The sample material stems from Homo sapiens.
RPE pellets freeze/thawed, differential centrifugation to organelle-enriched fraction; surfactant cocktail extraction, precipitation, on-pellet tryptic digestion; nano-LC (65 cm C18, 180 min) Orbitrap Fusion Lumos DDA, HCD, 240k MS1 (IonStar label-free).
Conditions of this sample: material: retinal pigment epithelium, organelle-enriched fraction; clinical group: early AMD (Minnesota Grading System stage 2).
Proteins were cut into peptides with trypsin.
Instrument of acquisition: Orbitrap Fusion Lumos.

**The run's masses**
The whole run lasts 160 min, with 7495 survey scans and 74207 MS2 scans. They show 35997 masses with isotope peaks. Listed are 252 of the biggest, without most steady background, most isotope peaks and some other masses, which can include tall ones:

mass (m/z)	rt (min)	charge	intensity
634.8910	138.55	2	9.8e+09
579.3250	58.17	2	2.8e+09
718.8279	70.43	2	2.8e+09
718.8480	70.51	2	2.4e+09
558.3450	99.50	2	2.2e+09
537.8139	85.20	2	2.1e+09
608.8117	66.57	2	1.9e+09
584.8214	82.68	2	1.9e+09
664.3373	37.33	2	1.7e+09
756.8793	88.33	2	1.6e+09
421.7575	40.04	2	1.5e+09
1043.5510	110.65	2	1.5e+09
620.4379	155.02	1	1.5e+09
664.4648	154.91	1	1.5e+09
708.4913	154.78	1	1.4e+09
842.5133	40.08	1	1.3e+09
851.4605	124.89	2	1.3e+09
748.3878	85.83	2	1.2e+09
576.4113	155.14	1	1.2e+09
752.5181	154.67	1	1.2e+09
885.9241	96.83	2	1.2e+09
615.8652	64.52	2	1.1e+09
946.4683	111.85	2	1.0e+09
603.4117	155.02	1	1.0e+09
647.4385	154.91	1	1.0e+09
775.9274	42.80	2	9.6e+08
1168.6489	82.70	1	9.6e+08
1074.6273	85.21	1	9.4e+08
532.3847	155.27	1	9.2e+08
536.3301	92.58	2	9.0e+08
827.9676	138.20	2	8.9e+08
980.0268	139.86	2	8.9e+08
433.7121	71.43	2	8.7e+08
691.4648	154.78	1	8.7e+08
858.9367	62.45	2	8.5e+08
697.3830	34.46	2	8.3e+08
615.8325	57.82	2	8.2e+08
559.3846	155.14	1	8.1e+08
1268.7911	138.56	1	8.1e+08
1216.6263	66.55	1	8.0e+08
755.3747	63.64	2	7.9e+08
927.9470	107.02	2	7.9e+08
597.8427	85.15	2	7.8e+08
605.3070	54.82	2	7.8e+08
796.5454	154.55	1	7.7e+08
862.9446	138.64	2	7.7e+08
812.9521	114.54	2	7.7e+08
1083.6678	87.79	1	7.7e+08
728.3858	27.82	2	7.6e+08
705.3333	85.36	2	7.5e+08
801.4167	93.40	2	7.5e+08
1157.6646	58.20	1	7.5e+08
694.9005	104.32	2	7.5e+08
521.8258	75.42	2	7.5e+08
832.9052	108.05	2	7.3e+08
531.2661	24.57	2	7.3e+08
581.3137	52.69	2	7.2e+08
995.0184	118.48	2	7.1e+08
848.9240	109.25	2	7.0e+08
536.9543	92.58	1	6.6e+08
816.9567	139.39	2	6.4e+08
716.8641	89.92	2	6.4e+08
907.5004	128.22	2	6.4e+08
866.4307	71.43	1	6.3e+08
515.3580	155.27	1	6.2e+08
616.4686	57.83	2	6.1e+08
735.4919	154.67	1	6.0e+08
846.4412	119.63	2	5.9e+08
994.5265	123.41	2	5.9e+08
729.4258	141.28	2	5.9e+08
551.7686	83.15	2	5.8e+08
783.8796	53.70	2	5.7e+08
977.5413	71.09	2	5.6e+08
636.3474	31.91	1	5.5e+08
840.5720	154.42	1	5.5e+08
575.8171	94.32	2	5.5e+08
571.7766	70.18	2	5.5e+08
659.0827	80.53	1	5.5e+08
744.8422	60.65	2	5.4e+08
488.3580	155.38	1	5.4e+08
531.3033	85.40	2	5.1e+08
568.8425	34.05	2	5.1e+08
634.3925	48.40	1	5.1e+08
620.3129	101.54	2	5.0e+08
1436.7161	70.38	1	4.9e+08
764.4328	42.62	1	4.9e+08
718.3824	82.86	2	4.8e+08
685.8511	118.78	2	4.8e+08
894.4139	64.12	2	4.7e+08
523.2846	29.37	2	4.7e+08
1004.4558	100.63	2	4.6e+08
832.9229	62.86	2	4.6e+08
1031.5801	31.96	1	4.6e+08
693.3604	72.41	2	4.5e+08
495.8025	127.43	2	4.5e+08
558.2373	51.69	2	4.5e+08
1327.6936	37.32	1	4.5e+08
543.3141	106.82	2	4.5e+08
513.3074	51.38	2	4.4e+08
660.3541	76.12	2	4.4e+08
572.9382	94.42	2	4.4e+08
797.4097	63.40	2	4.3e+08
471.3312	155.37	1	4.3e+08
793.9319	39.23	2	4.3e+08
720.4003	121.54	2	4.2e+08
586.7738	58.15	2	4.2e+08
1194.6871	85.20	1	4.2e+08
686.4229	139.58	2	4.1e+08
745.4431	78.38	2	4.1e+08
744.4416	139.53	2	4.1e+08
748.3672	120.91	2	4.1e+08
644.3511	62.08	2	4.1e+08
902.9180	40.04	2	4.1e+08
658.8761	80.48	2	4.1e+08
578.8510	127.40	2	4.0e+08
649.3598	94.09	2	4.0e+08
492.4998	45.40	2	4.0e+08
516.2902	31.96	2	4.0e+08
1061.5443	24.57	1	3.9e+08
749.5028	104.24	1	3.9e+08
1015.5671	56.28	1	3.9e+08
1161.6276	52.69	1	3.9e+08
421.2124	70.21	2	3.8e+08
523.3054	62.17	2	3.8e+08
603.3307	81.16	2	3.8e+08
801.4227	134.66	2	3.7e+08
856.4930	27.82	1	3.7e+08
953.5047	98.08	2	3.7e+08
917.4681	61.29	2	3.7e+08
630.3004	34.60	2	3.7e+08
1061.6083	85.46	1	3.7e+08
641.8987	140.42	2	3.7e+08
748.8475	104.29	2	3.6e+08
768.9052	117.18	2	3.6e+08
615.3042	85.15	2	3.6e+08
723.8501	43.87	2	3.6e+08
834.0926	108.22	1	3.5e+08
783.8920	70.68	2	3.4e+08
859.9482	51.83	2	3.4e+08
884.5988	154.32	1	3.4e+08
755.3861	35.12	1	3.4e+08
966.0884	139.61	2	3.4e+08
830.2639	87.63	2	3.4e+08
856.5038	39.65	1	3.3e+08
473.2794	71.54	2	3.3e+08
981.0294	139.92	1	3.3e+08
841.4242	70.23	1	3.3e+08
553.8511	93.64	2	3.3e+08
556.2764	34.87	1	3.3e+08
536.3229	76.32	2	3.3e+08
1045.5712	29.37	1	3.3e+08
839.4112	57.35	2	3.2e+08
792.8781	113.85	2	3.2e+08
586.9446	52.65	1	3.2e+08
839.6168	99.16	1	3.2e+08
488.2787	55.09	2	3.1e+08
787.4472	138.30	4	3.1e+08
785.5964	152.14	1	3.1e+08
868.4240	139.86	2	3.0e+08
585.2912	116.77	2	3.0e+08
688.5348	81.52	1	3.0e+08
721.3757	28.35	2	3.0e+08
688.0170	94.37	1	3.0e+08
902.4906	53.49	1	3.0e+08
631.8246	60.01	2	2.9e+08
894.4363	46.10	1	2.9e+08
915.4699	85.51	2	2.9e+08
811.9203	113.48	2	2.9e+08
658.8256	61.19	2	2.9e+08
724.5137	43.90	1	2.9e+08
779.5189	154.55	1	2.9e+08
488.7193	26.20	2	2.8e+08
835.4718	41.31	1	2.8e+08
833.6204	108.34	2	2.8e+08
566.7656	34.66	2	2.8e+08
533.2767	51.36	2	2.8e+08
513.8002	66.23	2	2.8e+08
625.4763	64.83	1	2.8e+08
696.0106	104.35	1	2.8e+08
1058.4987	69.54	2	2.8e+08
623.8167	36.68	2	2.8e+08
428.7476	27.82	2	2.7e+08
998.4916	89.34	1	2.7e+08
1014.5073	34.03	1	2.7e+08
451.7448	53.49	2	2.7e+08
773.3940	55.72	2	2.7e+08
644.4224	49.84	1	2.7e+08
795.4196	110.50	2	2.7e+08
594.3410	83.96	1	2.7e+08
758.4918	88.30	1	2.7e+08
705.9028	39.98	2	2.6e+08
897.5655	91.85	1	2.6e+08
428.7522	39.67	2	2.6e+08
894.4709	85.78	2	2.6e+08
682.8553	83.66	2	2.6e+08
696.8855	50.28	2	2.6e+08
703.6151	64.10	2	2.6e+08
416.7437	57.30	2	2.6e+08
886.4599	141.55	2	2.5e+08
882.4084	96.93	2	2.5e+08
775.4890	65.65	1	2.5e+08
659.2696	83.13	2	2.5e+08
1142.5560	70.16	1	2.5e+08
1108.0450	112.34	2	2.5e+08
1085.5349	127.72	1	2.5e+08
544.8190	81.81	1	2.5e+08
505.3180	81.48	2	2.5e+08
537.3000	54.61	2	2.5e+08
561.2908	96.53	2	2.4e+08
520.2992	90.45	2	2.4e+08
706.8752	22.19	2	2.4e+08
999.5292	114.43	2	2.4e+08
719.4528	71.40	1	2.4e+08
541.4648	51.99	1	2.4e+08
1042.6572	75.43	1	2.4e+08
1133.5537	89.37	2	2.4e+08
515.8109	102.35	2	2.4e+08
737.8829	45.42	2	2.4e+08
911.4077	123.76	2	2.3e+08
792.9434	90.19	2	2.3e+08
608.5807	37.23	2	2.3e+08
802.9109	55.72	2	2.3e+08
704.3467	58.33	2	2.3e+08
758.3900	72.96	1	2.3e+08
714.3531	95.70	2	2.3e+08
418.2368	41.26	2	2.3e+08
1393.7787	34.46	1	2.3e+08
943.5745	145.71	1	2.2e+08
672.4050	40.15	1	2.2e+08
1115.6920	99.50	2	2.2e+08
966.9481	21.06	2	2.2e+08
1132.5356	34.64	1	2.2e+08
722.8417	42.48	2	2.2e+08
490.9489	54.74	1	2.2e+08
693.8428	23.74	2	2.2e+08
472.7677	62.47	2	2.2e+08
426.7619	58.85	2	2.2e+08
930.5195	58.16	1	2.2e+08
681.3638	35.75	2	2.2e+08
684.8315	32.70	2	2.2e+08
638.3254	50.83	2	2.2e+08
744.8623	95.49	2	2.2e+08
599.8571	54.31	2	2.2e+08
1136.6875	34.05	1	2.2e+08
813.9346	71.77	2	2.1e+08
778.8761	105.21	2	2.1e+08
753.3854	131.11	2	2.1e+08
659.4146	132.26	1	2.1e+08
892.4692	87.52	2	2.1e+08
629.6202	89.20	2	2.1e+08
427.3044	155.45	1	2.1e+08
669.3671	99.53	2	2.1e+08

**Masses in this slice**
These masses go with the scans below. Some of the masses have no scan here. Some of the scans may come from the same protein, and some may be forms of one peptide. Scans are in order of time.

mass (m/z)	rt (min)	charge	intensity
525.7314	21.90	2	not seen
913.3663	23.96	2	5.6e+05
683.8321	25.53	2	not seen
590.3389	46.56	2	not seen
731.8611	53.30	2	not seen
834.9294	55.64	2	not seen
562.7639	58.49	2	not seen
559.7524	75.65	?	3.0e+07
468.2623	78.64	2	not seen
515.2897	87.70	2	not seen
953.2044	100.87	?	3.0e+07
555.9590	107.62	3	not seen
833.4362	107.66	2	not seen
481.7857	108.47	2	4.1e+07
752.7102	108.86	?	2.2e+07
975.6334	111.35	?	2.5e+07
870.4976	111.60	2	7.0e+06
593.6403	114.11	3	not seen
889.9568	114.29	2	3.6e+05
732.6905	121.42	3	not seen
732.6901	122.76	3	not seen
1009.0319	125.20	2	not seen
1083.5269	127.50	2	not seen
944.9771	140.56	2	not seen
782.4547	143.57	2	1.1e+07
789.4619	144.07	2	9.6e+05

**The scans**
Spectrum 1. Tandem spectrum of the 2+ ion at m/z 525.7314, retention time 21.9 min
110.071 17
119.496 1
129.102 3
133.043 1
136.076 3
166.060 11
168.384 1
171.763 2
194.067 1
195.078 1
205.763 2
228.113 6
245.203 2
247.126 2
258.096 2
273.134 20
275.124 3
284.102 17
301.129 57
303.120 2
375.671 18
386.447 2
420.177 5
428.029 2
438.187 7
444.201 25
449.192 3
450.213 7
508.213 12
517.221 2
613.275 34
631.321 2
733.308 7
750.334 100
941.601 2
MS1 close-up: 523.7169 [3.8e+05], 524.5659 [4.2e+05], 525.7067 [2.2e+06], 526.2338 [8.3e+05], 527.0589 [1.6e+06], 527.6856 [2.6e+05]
Call: YHHYC[+57.0215]TR[+14.0157] [good, 90%]
Fragment matches:
110.071 17 imm H
119.496 1 ?
129.102 3 ?
133.043 1 imm C(cam)
136.076 3 imm Y
166.060 11 ?
168.384 1 ?
171.763 2 ?
194.067 1 ?
195.078 1 ?
205.763 2 ?
228.113 6 ?
245.203 2 ?
247.126 2 ?
258.096 2 ?
273.134 20 a2
275.124 3 internal HH
284.102 17 ?
301.129 57 b2
303.120 2 ?
375.671 18 y5(2+)
386.447 2 ?
420.177 5 b3-H2O
428.029 2 ?
438.187 7 b3
444.201 25 y6(2+)
449.192 3 ?
450.213 7 y3
508.213 12 ?
517.221 2 p-NH3(2+)
613.275 34 y4
631.321 2 ?
733.308 7 y5-NH3
750.334 100 y5
941.601 2 ?

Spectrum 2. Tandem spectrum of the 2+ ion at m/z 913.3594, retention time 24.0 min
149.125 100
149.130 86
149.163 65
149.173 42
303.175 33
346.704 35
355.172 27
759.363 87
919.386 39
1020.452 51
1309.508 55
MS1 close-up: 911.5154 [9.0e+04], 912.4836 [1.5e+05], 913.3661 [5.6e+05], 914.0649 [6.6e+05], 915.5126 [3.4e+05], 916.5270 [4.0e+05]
Call: EQQMC[+57.0215]ETC[+57.0215]PETEQR [good, 90%]
Fragment matches:
149.125 100 ?
149.130 86 ?
149.163 65 ?
149.173 42 ?
303.175 33 y2
346.704 35 ?
355.172 27 ?
759.363 87 y6
919.386 39 y7
1020.452 51 y8
1309.508 55 y10

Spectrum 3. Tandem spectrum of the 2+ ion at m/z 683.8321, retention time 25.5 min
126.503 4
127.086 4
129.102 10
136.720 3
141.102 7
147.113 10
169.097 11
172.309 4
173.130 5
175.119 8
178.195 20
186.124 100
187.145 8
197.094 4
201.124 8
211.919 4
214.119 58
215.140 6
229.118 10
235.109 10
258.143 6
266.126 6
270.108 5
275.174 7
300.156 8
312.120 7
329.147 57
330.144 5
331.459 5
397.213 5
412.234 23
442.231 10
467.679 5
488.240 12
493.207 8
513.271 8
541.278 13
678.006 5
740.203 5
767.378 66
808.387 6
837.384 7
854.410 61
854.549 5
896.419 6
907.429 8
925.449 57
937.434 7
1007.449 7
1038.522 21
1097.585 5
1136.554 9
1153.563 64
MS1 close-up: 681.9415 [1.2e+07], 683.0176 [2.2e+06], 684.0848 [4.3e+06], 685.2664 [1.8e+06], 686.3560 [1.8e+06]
Call: NVDLASPEEHQK [firm, 99%]
Fragment matches:
126.503 4 ?
127.086 4 ?
129.102 10 y1-H2O
136.720 3 ?
141.102 7 ?
147.113 10 y1
169.097 11 ?
172.309 4 ?
173.130 5 ?
175.119 8 ?
178.195 20 ?
186.124 100 a2
187.145 8 ?
197.094 4 b2-NH3
201.124 8 internal DL-CO
211.919 4 ?
214.119 58 b2
215.140 6 ?
229.118 10 internal DL
235.109 10 ?
258.143 6 y2-NH3
266.126 6 internal HQ
270.108 5 ?
275.174 7 y2
300.156 8 internal DLA
312.120 7 b3-NH3
329.147 57 b3
330.144 5 ?
331.459 5 ?
397.213 5 ?
412.234 23 y3
442.231 10 b4
467.679 5 ?
488.240 12 ?
493.207 8 internal PEEH
513.271 8 b5
541.278 13 y4
678.006 5 ?
740.203 5 ?
767.378 66 y6
808.387 6 b8-H2O
837.384 7 y7-NH3
854.410 61 y7
854.549 5 ?
896.419 6 ?
907.429 8 y8-H2O
925.449 57 y8
937.434 7 b9-H2O
1007.449 7 ?
1038.522 21 y9
1097.585 5 ?
1136.554 9 y10-NH3
1153.563 64 y10

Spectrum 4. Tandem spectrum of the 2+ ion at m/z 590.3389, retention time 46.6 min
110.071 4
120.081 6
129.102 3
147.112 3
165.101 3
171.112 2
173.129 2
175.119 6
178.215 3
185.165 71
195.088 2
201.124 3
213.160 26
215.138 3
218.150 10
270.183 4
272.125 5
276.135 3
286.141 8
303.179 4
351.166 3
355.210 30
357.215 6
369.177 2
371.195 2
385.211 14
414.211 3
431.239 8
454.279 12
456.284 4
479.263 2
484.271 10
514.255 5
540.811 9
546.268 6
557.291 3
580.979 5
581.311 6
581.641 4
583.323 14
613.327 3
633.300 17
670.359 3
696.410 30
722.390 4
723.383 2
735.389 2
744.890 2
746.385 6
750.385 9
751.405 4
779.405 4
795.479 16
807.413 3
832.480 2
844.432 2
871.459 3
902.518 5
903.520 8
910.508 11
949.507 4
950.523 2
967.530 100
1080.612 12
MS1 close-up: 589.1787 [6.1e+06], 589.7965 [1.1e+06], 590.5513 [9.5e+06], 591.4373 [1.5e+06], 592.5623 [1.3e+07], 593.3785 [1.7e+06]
Call: no confident match

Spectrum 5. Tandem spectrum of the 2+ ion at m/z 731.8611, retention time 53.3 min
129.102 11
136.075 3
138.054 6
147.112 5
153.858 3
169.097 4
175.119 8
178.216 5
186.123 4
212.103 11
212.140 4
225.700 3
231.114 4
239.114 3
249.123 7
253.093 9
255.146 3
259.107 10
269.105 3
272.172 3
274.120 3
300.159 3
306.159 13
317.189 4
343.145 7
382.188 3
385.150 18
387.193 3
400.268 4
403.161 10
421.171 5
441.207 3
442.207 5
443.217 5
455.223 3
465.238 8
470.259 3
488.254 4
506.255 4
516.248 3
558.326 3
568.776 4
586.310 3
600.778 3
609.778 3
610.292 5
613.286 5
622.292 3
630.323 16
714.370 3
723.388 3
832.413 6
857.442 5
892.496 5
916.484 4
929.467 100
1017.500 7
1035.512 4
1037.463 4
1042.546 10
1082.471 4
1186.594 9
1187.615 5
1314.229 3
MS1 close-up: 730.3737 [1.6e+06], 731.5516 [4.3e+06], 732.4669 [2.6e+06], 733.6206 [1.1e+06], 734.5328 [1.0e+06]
Call: EFGSLPTTPSE[+14.0157]QR [fair, 75%]
Fragment matches:
129.102 11 ?
136.075 3 ?
138.054 6 ?
147.112 5 ?
153.858 3 ?
169.097 4 ?
175.119 8 y1
178.216 5 ?
186.123 4 ?
212.103 11 ?
212.140 4 ?
225.700 3 ?
231.114 4 ?
239.114 3 ?
249.123 7 a2
253.093 9 ?
255.146 3 ?
259.107 10 b2-H2O
269.105 3 ?
272.172 3 ?
274.120 3 ?
300.159 3 ?
306.159 13 ?
317.189 4 ?
343.145 7 ?
382.188 3 ?
385.150 18 ?
387.193 3 ?
400.268 4 ?
403.161 10 b4-H2O
421.171 5 b4
441.207 3 ?
442.207 5 ?
443.217 5 ?
455.223 3 ?
465.238 8 y8(2+)
470.259 3 ?
488.254 4 ?
506.255 4 ?
516.248 3 b5-H2O
558.326 3 ?
568.776 4 ?
586.310 3 ?
600.778 3 ?
609.778 3 ?
610.292 5 ?
613.286 5 ?
622.292 3 ?
630.323 16 y5
714.370 3 ?
723.388 3 ?
832.413 6 y7
857.442 5 ?
892.496 5 ?
916.484 4 ?
929.467 100 y8
1017.500 7 ?
1035.512 4 ?
1037.463 4 ?
1042.546 10 y9
1082.471 4 ?
1186.594 9 y11
1187.615 5 ?
1314.229 3 ?

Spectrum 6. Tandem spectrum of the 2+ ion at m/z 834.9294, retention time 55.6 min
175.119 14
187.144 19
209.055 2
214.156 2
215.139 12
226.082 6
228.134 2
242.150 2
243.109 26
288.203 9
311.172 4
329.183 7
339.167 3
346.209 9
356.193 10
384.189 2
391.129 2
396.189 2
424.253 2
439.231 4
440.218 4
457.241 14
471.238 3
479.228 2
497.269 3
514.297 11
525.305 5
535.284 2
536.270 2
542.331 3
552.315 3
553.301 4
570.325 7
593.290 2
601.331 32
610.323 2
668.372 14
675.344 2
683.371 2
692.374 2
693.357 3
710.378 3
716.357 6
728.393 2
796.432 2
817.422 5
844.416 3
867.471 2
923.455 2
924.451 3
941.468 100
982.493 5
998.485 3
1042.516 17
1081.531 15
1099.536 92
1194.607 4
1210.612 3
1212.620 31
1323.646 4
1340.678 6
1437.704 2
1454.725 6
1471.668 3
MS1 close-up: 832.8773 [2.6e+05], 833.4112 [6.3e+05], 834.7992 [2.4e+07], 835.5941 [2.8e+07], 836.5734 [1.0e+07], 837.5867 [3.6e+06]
Call: TLNQLGTPQDSPELR [firm, 99%]
Fragment matches:
175.119 14 y1
187.144 19 a2
209.055 2 ?
214.156 2 internal QL-CO
215.139 12 b2
226.082 6 ?
228.134 2 internal LN
242.150 2 internal QL
243.109 26 internal NQ
288.203 9 y2
311.172 4 b3-H2O
329.183 7 b3
339.167 3 ?
346.209 9 ?
356.193 10 internal LNQ
384.189 2 internal GTPQ
391.129 2 ?
396.189 2 ?
424.253 2 ?
439.231 4 b4-H2O
440.218 4 b4-NH3
457.241 14 b4
471.238 3 y8(2+)
479.228 2 ?
497.269 3 y4-NH3
514.297 11 y4
525.305 5 ?
535.284 2 ?
536.270 2 ?
542.331 3 a5
552.315 3 b5-H2O
553.301 4 b5-NH3
570.325 7 b5
593.290 2 ?
601.331 32 y5
610.323 2 b6-NH3
668.372 14 ?
675.344 2 ?
683.371 2 ?
692.374 2 ?
693.357 3 ?
710.378 3 b7-H2O
716.357 6 y6
728.393 2 b7
796.432 2 ?
817.422 5 ?
844.416 3 y7
867.471 2 ?
923.455 2 y8-H2O
924.451 3 ?
941.468 100 y8
982.493 5 ?
998.485 3 ?
1042.516 17 y9
1081.531 15 y10-H2O
1099.536 92 y10
1194.607 4 y11-H2O
1210.612 3 ?
1212.620 31 y11
1323.646 4 y12-NH3
1340.678 6 y12
1437.704 2 y13-NH3
1454.725 6 y13
1471.668 3 ?

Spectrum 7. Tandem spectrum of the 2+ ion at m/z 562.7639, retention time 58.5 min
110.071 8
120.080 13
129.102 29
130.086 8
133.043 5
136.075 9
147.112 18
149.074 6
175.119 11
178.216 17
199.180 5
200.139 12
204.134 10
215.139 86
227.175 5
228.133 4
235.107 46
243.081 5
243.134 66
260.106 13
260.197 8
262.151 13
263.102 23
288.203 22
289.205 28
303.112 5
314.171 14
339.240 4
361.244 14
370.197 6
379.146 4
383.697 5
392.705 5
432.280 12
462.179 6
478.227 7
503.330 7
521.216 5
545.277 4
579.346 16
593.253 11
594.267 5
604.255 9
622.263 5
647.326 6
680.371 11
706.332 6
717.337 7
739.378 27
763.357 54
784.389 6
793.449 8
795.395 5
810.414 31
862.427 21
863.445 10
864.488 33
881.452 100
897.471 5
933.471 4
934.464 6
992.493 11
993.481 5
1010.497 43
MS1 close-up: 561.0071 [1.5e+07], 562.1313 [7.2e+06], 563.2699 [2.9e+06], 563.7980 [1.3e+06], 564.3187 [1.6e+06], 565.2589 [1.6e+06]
Call: DFVGLDTDSR [firm, 99%]
Fragment matches:
110.071 8 ?
120.080 13 imm F
129.102 29 ?
130.086 8 ?
133.043 5 ?
136.075 9 ?
147.112 18 ?
149.074 6 ?
175.119 11 y1
178.216 17 ?
199.180 5 ?
200.139 12 ?
204.134 10 ?
215.139 86 ?
227.175 5 ?
228.133 4 ?
235.107 46 a2
243.081 5 ?
243.134 66 ?
260.106 13 ?
260.197 8 ?
262.151 13 y2
263.102 23 b2
288.203 22 ?
289.205 28 ?
303.112 5 ?
314.171 14 ?
339.240 4 ?
361.244 14 ?
370.197 6 ?
379.146 4 ?
383.697 5 ?
392.705 5 ?
432.280 12 ?
462.179 6 ?
478.227 7 y4
503.330 7 ?
521.216 5 ?
545.277 4 ?
579.346 16 ?
593.253 11 y5
594.267 5 ?
604.255 9 ?
622.263 5 ?
647.326 6 ?
680.371 11 ?
706.332 6 y6
717.337 7 ?
739.378 27 ?
763.357 54 y7
784.389 6 ?
793.449 8 ?
795.395 5 ?
810.414 31 ?
862.427 21 y8
863.445 10 ?
864.488 33 ?
881.452 100 ?
897.471 5 ?
933.471 4 ?
934.464 6 ?
992.493 11 ?
993.481 5 ?
1010.497 43 ?
Probable second peptide in the scan: IEAAC[+57.0215]FATIK/2 at m/z 562.29, with y1 147.112, b2 243.134, y2 260.197, b3 314.171, y3 361.244, y4 432.280, y5 579.346, y6 739.378, y7 810.414, y8 881.452, y9 1010.497

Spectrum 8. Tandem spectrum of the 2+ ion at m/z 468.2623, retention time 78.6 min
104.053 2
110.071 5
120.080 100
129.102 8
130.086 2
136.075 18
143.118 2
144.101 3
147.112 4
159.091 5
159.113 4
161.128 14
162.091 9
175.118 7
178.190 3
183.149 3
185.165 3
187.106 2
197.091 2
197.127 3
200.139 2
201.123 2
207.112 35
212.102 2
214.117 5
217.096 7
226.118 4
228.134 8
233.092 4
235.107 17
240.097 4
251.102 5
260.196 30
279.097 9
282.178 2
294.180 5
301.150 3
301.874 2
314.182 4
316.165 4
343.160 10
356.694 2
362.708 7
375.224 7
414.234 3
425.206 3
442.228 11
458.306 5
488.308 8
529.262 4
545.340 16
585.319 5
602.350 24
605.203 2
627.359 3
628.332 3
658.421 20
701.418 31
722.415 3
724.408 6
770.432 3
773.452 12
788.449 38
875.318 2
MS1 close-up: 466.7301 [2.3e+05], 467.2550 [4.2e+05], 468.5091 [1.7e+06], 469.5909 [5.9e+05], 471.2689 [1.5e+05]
Call: unidentified

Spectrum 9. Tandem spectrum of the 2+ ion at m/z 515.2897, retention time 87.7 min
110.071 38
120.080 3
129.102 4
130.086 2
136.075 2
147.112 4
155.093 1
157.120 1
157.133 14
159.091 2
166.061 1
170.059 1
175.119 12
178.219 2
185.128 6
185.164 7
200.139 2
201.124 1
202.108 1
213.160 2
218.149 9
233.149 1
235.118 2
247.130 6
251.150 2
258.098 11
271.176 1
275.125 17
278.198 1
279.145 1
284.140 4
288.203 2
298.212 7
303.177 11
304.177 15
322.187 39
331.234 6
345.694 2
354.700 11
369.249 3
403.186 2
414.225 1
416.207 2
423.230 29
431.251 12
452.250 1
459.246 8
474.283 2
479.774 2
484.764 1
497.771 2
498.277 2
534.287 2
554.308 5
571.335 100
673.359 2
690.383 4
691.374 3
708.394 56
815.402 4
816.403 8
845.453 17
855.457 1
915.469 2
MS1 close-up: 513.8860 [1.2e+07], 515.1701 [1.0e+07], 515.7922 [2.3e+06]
Call: AIHHPWIR [firm, 99%]
Fragment matches:
110.071 38 imm H
120.080 3 ?
129.102 4 ?
130.086 2 ?
136.075 2 ?
147.112 4 ?
155.093 1 ?
157.120 1 ?
157.133 14 a2
159.091 2 imm W
166.061 1 ?
170.059 1 ?
175.119 12 y1
178.219 2 ?
185.128 6 b2
185.164 7 ?
200.139 2 ?
201.124 1 ?
202.108 1 ?
213.160 2 ?
218.149 9 ?
233.149 1 ?
235.118 2 internal HP
247.130 6 internal HH-CO
251.150 2 internal IH
258.098 11 ?
271.176 1 y2-NH3
275.125 17 internal HH
278.198 1 ?
279.145 1 ?
284.140 4 internal PW
288.203 2 y2
298.212 7 ?
303.177 11 ?
304.177 15 b3-H2O
322.187 39 b3
331.234 6 ?
345.694 2 ?
354.700 11 y5(2+)
369.249 3 ?
403.186 2 ?
414.225 1 ?
416.207 2 ?
423.230 29 y6(2+)
431.251 12 a4
452.250 1 ?
459.246 8 b4
474.283 2 y3
479.774 2 y7(2+)
484.764 1 ?
497.771 2 ?
498.277 2 ?
534.287 2 ?
554.308 5 y4-NH3
571.335 100 y4
673.359 2 ?
690.383 4 ?
691.374 3 y5-NH3
708.394 56 y5
815.402 4 ?
816.403 8 ?
845.453 17 y6
855.457 1 b7
915.469 2 ?

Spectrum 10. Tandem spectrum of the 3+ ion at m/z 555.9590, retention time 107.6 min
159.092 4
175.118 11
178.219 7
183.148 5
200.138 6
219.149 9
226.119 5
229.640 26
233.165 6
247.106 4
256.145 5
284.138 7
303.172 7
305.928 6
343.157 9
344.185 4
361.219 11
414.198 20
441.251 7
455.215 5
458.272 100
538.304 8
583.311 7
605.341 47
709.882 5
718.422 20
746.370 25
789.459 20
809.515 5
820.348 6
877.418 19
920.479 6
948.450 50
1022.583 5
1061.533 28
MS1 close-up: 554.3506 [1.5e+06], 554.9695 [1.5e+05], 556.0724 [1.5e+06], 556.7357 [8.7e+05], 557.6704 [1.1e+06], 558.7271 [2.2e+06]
Call: KPLEDYMALFPSVR [firm, 99%]
Fragment matches:
159.092 4 ?
175.118 11 y1
178.219 7 ?
183.148 5 ?
200.138 6 ?
219.149 9 ?
226.119 5 ?
229.640 26 y4(2+)
233.165 6 ?
247.106 4 ?
256.145 5 ?
284.138 7 ?
303.172 7 y5(2+)
305.928 6 ?
343.157 9 ?
344.185 4 ?
361.219 11 y3
414.198 20 ?
441.251 7 y4-NH3
455.215 5 internal PLED
458.272 100 y4
538.304 8 ?
583.311 7 b5
605.341 47 y5
709.882 5 ?
718.422 20 y6
746.370 25 b6
789.459 20 y7
809.515 5 ?
820.348 6 ?
877.418 19 b7
920.479 6 ?
948.450 50 b8
1022.583 5 ?
1061.533 28 b9

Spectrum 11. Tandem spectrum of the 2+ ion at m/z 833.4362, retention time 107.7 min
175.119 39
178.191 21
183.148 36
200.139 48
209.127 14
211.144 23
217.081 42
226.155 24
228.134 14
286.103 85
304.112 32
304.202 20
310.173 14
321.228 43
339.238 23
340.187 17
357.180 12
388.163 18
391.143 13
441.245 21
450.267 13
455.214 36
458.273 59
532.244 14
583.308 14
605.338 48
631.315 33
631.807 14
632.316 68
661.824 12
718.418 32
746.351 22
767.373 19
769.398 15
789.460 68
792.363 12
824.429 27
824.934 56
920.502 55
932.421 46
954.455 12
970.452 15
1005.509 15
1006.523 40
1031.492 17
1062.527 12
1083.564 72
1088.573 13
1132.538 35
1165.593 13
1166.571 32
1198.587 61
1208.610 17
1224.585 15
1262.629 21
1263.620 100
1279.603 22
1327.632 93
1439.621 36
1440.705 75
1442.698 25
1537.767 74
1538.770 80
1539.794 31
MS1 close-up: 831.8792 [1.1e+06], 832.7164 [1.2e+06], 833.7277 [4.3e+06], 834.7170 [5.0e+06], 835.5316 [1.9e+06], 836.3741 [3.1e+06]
Same neutral mass as scan 10, in a different charge state and at about the same time. Shared peaks include that scan's b5, y1, y4, y5, y6 and y7.
Call: KPLEDYMALFPSVR [firm, 99%]
Fragment matches:
175.119 39 y1
178.191 21 ?
183.148 36 internal PL-CO
200.139 48 ?
209.127 14 b2-NH3
211.144 23 internal PL
217.081 42 ?
226.155 24 b2
228.134 14 ?
286.103 85 ?
304.112 32 ?
304.202 20 ?
310.173 14 ?
321.228 43 b3-H2O
339.238 23 b3
340.187 17 internal PLE
357.180 12 ?
388.163 18 ?
391.143 13 ?
441.245 21 y4-NH3
450.267 13 b4-H2O
455.214 36 internal PLED
458.273 59 y4
532.244 14 ?
583.308 14 b5
605.338 48 y5
631.315 33 ?
631.807 14 ?
632.316 68 ?
661.824 12 ?
718.418 32 y6
746.351 22 ?
767.373 19 ?
769.398 15 ?
789.460 68 y7
792.363 12 ?
824.429 27 p-H2O(2+)
824.934 56 ?
920.502 55 y8
932.421 46 ?
954.455 12 ?
970.452 15 ?
1005.509 15 ?
1006.523 40 ?
1031.492 17 ?
1062.527 12 ?
1083.564 72 y9
1088.573 13 ?
1132.538 35 ?
1165.593 13 ?
1166.571 32 ?
1198.587 61 y10
1208.610 17 b10
1224.585 15 ?
1262.629 21 ?
1263.620 100 ?
1279.603 22 ?
1327.632 93 y11
1439.621 36 ?
1440.705 75 y12
1442.698 25 ?
1537.767 74 y13
1538.770 80 y13 iso1
1539.794 31 ?

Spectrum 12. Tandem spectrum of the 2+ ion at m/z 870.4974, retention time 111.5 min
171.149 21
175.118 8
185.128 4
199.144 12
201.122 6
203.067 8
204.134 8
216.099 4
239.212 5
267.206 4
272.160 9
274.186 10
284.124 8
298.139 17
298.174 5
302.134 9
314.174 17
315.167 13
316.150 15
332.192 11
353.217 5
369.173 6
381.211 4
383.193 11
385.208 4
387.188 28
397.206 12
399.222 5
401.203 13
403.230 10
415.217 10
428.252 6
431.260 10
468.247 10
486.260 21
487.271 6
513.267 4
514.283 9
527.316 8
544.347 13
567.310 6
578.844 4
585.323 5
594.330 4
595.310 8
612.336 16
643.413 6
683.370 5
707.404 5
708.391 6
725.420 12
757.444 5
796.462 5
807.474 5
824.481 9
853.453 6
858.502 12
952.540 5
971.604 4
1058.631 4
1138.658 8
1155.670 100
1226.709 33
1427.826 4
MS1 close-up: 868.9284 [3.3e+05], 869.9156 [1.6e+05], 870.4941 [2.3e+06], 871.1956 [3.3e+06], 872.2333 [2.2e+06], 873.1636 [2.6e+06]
Call: VVDSLAPSITNVLVQGK [firm, 99%]
Fragment matches:
171.149 21 a2
175.118 8 ?
185.128 4 internal LA
199.144 12 b2
201.122 6 internal SL
203.067 8 internal DS
204.134 8 y2
216.099 4 internal TN
239.212 5 ?
267.206 4 ?
272.160 9 internal SLA
274.186 10 ?
284.124 8 internal VDS-H2O
298.139 17 internal DSL-H2O
298.174 5 internal PSI
302.134 9 internal VDS
314.174 17 ?
315.167 13 y3-NH3
316.150 15 internal DSL
332.192 11 y3
353.217 5 ?
369.173 6 ?
381.211 4 ?
383.193 11 b4-H2O
385.208 4 ?
387.188 28 internal DSLA
397.206 12 ?
399.222 5 internal PSIT
401.203 13 b4
403.230 10 ?
415.217 10 internal VDSL
428.252 6 internal ITNV
431.260 10 y4
468.247 10 ?
486.260 21 ?
487.271 6 ?
513.267 4 internal PSITN
514.283 9 b5
527.316 8 y5-NH3
544.347 13 y5
567.310 6 b6-H2O
578.844 4 ?
585.323 5 b6
594.330 4 ?
595.310 8 ?
612.336 16 internal PSITNV
643.413 6 y6
683.370 5 ?
707.404 5 ?
708.391 6 ?
725.420 12 ?
757.444 5 ?
796.462 5 ?
807.474 5 ?
824.481 9 ?
853.453 6 ?
858.502 12 y8
952.540 5 ?
971.604 4 ?
1058.631 4 ?
1138.658 8 ?
1155.670 100 y11
1226.709 33 y12
1427.826 4 ?

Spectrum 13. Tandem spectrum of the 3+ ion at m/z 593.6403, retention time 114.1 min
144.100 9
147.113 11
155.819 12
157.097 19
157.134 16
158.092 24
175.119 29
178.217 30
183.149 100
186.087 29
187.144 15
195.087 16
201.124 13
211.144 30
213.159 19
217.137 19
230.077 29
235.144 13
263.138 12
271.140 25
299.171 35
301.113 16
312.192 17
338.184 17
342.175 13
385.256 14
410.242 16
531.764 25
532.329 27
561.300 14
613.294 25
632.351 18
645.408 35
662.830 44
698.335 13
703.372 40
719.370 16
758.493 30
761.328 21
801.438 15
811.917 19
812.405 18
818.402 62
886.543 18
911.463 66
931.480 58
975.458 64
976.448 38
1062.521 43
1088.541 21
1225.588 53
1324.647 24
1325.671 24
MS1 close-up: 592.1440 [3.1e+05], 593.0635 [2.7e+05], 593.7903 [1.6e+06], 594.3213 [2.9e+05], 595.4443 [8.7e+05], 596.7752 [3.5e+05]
Call: unknown

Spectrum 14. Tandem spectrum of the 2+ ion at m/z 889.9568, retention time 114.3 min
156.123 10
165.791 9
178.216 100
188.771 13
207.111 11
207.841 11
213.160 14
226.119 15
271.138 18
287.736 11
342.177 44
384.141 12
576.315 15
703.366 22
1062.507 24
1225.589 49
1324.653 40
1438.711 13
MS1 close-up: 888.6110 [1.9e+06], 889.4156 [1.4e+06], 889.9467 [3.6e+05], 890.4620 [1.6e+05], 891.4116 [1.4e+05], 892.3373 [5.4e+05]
Call: unidentified

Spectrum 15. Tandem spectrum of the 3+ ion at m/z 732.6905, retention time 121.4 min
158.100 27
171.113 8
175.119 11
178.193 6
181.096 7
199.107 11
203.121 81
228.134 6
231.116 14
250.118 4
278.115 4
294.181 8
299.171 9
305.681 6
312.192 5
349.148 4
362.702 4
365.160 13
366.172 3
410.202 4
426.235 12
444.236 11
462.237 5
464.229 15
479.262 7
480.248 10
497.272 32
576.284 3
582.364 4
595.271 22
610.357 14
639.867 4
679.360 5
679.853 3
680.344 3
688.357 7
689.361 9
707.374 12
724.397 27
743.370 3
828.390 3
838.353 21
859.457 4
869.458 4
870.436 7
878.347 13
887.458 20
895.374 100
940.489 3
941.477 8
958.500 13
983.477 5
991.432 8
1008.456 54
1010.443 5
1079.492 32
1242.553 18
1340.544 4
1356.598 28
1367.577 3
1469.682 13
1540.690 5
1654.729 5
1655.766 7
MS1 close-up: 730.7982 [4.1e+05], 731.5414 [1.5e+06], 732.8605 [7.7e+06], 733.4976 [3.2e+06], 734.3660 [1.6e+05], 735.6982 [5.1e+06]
Call: MVPTINAINYALGNEM[+15.9949]VC[+71.0371]R [fair, 75%]
Fragment matches:
158.100 27 ?
171.113 8 internal LG
175.119 11 y1
178.193 6 ?
181.096 7 internal PT-H2O
199.107 11 internal PT
203.121 81 a2
228.134 6 internal IN
231.116 14 b2
250.118 4 internal NY-CO
278.115 4 internal NY
294.181 8 internal PTI-H2O
299.171 9 internal INA
305.681 6 ?
312.192 5 internal PTI
349.148 4 internal NYA
362.702 4 ?
365.160 13 ?
366.172 3 ?
410.202 4 ?
426.235 12 internal PTIN
444.236 11 ?
462.237 5 internal AINY
464.229 15 ?
479.262 7 ?
480.248 10 ?
497.272 32 internal PTINA
576.284 3 ?
582.364 4 ?
595.271 22 y4
610.357 14 internal PTINAI
639.867 4 ?
679.360 5 ?
679.853 3 ?
680.344 3 ?
688.357 7 ?
689.361 9 ?
707.374 12 ?
724.397 27 ?
743.370 3 ?
828.390 3 ?
838.353 21 y6
859.457 4 ?
869.458 4 ?
870.436 7 ?
878.347 13 y7-NH3
887.458 20 ?
895.374 100 y7
940.489 3 ?
941.477 8 ?
958.500 13 ?
983.477 5 y17(2+)
991.432 8 y8-NH3
1008.456 54 y8
1010.443 5 ?
1079.492 32 y9
1242.553 18 y10
1340.544 4 ?
1356.598 28 y11
1367.577 3 ?
1469.682 13 y12
1540.690 5 ?
1654.729 5 ?
1655.766 7 ?

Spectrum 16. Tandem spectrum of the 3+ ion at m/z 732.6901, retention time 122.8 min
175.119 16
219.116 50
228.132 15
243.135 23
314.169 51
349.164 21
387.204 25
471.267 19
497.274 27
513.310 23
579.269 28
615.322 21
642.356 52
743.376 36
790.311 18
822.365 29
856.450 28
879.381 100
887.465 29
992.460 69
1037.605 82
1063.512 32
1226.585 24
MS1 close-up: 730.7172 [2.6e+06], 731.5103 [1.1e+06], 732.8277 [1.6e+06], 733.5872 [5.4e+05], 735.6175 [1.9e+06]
Call: M[+15.9949]VPTINAINYALGNEMVC[+71.0371]R [good, 90%]
Fragment matches:
175.119 16 y1
219.116 50 a2
228.132 15 internal IN
243.135 23 ?
314.169 51 ?
349.164 21 y2
387.204 25 ?
471.267 19 ?
497.274 27 internal PTINA
513.310 23 ?
579.269 28 y4
615.322 21 ?
642.356 52 ?
743.376 36 b7
790.311 18 ?
822.365 29 y6
856.450 28 b8
879.381 100 y7
887.465 29 ?
992.460 69 y8
1037.605 82 ?
1063.512 32 y9
1226.585 24 y10

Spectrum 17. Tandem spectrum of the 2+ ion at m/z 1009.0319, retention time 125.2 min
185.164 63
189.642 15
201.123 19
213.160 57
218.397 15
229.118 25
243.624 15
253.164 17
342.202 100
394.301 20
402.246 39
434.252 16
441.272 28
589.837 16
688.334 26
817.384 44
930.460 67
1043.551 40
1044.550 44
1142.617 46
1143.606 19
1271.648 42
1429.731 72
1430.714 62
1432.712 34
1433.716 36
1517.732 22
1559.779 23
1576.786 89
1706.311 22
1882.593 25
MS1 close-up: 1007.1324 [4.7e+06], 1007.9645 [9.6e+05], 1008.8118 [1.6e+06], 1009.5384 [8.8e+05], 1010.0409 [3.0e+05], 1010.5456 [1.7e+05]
Call: IVEVFGTEVLLENGDINR [firm, 99%]
Fragment matches:
185.164 63 a2
189.642 15 ?
201.123 19 internal VE-CO
213.160 57 b2
218.397 15 ?
229.118 25 internal VE
243.624 15 ?
253.164 17 ?
342.202 100 b3
394.301 20 ?
402.246 39 y3
434.252 16 ?
441.272 28 b4
589.837 16 ?
688.334 26 y6
817.384 44 y7
930.460 67 y8
1043.551 40 y9
1044.550 44 y9 iso1
1142.617 46 y10
1143.606 19 ?
1271.648 42 y11
1429.731 72 y13
1430.714 62 ?
1432.712 34 ?
1433.716 36 ?
1517.732 22 ?
1559.779 23 y14-NH3
1576.786 89 y14
1706.311 22 ?
1882.593 25 ?

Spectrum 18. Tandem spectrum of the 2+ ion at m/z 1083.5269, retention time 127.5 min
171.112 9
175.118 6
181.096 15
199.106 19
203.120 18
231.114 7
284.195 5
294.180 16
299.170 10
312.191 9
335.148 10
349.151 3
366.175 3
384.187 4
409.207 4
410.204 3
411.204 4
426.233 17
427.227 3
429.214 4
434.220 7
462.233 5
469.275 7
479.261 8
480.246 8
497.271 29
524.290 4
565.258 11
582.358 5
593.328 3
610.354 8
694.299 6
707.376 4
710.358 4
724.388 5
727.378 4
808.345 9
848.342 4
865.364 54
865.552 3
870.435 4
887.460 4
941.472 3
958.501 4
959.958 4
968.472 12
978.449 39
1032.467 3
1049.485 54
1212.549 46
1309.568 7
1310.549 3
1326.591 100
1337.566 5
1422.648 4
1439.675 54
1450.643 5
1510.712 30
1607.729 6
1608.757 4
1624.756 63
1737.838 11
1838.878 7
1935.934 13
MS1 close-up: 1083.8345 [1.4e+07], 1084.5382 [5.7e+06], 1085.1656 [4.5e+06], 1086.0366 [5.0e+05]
Call: MVPTINAINYALGNEMVC[+57.0215]R [firm, 99%]
Fragment matches:
171.112 9 internal LG
175.118 6 y1
181.096 15 internal PT-H2O
199.106 19 internal PT
203.120 18 a2
231.114 7 b2
284.195 5 ?
294.180 16 internal PTI-H2O
299.170 10 internal INA
312.191 9 internal PTI
335.148 10 y2
349.151 3 internal NYA
366.175 3 ?
384.187 4 ?
409.207 4 ?
410.204 3 ?
411.204 4 b4-H2O
426.233 17 internal PTIN
427.227 3 ?
429.214 4 b4
434.220 7 y3
462.233 5 internal AINY
469.275 7 ?
479.261 8 ?
480.246 8 ?
497.271 29 internal PTINA
524.290 4 b5-H2O
565.258 11 y4
582.358 5 ?
593.328 3 ?
610.354 8 internal PTINAI
694.299 6 y5
707.376 4 ?
710.358 4 b7-NH3
724.388 5 ?
727.378 4 b7
808.345 9 y6
848.342 4 y7-NH3
865.364 54 y7
865.552 3 ?
870.435 4 ?
887.460 4 ?
941.472 3 ?
958.501 4 ?
959.958 4 y17-NH3(2+)
968.472 12 y17(2+)
978.449 39 y8
1032.467 3 y9-NH3
1049.485 54 y9
1212.549 46 y10
1309.568 7 y11-NH3
1310.549 3 ?
1326.591 100 y11
1337.566 5 ?
1422.648 4 y12-NH3
1439.675 54 y12
1450.643 5 ?
1510.712 30 y13
1607.729 6 y14-NH3
1608.757 4 ?
1624.756 63 y14
1737.838 11 y15
1838.878 7 y16
1935.934 13 y17

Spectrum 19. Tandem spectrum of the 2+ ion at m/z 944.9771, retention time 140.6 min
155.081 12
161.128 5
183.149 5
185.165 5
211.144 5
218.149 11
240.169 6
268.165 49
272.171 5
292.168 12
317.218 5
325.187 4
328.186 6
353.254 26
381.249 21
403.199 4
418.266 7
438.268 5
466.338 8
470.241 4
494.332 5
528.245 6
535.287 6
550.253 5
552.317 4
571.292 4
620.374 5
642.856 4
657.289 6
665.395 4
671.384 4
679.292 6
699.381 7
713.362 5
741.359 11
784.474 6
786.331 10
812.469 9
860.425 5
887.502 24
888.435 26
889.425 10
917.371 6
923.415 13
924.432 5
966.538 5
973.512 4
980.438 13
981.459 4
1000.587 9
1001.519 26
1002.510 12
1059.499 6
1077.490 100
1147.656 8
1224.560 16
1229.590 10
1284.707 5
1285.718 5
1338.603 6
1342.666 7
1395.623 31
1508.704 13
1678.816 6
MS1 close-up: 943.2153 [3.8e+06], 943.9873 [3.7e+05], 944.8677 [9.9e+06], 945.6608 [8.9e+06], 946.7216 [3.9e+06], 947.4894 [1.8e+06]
Call: unknown

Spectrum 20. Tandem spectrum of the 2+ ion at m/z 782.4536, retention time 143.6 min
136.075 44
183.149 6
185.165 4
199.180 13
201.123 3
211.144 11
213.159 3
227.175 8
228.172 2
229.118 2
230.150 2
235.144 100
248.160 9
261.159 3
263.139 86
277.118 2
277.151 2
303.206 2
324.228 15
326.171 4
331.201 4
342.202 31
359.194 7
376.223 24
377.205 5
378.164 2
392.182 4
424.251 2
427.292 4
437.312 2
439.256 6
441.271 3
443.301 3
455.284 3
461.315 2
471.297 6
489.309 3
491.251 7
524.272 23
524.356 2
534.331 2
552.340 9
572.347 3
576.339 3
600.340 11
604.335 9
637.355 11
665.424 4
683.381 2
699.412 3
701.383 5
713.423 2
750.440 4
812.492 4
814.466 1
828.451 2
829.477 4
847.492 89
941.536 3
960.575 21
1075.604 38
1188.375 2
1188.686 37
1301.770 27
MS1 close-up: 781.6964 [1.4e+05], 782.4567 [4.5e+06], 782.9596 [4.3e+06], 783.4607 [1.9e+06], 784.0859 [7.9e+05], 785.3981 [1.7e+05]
Call: YVILDIPLLFETK [firm, 99%]
Fragment matches:
136.075 44 imm Y
183.149 6 internal IP-CO
185.165 4 internal VI-CO
199.180 13 internal IL-CO
201.123 3 internal LD-CO
211.144 11 internal IP
213.159 3 internal VI
227.175 8 internal IL
228.172 2 ?
229.118 2 internal LD
230.150 2 y2-H2O
235.144 100 a2
248.160 9 y2
261.159 3 internal LF
263.139 86 b2
277.118 2 internal FE
277.151 2 ?
303.206 2 ?
324.228 15 internal IPL
326.171 4 internal DIP
331.201 4 ?
342.202 31 internal ILD
359.194 7 y3-H2O
376.223 24 b3
377.205 5 y3
378.164 2 internal FET
392.182 4 ?
424.251 2 y7(2+)
427.292 4 ?
437.312 2 internal IPLL
439.256 6 internal LDIP
441.271 3 internal VILD
443.301 3 ?
455.284 3 internal ILDI
461.315 2 a4
471.297 6 b4-H2O
489.309 3 b4
491.251 7 internal LFET
524.272 23 y4
524.356 2 ?
534.331 2 ?
552.340 9 ?
572.347 3 ?
576.339 3 a5
600.340 11 internal PLLFE
604.335 9 b5
637.355 11 y5
665.424 4 ?
683.381 2 ?
699.412 3 b6-H2O
701.383 5 internal PLLFET
713.423 2 ?
750.440 4 y6
812.492 4 ?
814.466 1 b7
828.451 2 ?
829.477 4 y7-H2O
847.492 89 y7
941.536 3 ?
960.575 21 y8
1075.604 38 y9
1188.375 2 ?
1188.686 37 y10
1301.770 27 y11

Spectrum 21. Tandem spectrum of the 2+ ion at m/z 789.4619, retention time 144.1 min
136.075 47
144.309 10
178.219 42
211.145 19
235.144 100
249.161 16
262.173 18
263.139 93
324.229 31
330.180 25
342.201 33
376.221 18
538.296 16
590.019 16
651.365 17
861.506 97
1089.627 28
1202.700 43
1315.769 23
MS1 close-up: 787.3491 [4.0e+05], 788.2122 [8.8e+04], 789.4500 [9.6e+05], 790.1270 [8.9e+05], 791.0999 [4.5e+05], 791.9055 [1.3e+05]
Compared with scan 20, the neutral mass is about 14.02 Da heavier. The peaks in common include that scan's b2 and b3. Moved by the same mass: scan 20's y4 to 538.296, y5 to 651.365, y7 to 861.506, y9 to 1089.627, y10 to 1202.700.
Call: YVILDIPLLFE[+14.0157]TK [tentative, 60%]; alternatively YVILDIPLLFETK[+14.0157] [speculative, 10%]
Fragment matches under the best match:
136.075 47 imm Y
144.309 10 ?
178.219 42 ?
211.145 19 internal IP
235.144 100 a2
249.161 16 ?
262.173 18 ?
263.139 93 b2
324.229 31 internal IPL
330.180 25 ?
342.201 33 internal ILD
376.221 18 b3
538.296 16 y4
590.019 16 ?
651.365 17 y5
861.506 97 y7
1089.627 28 y9
1202.700 43 y10
1315.769 23 y11

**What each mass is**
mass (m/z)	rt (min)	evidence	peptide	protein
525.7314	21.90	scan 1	YHHYC[+57.0215]TR[+14.0157]	RGR
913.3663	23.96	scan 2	EQQMC[+57.0215]ETC[+57.0215]PETEQR	DHX32
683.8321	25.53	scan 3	NVDLASPEEHQK	PALS1
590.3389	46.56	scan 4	no label	-
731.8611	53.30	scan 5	EFGSLPTTPSE[+14.0157]QR (uncertain)	STX7, if the peptide is right
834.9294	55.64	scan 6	TLNQLGTPQDSPELR	STX7
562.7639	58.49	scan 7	DFVGLDTDSR	TRAPPC9
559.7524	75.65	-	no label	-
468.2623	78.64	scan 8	no label	-
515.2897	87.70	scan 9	AIHHPWIR	CRYAB
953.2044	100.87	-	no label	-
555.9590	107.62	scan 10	KPLEDYMALFPSVR	GALNT10
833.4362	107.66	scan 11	KPLEDYMALFPSVR	GALNT10
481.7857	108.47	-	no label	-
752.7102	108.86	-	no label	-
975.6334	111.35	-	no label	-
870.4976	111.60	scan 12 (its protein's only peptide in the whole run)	VVDSLAPSITNVLVQGK	PHKB (rests on one peptide)
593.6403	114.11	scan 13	no label	-
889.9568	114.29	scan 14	no label	-
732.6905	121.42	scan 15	MVPTINAINYALGNEM[+15.9949]VC[+71.0371]R (uncertain)	RGR, if the peptide is right
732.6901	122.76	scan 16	M[+15.9949]VPTINAINYALGNEMVC[+71.0371]R	RGR
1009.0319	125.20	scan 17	IVEVFGTEVLLENGDINR	DCAKD
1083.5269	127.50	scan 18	MVPTINAINYALGNEMVC[+57.0215]R	RGR
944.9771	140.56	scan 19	no label	-
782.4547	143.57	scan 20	YVILDIPLLFETK	DCAKD
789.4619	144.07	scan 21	YVILDIPLLFE[+14.0157]TK (uncertain)	DCAKD, if the peptide is right

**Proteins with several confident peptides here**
- Scans 1, 16 and 18: 2 peptides of RPE-retinal G protein-coupled receptor (RGR, P47804). These scans cover residues 114-120 and 256-274 of its 291 residues. Scan 15 may belong here too.
- Scans 17 and 20: 2 peptides of Dephospho-CoA kinase domain-containing protein (DCAKD, Q8WVC6). These scans cover residues 49-66 and 109-121 of its 231 residues. Scan 21 may belong here too.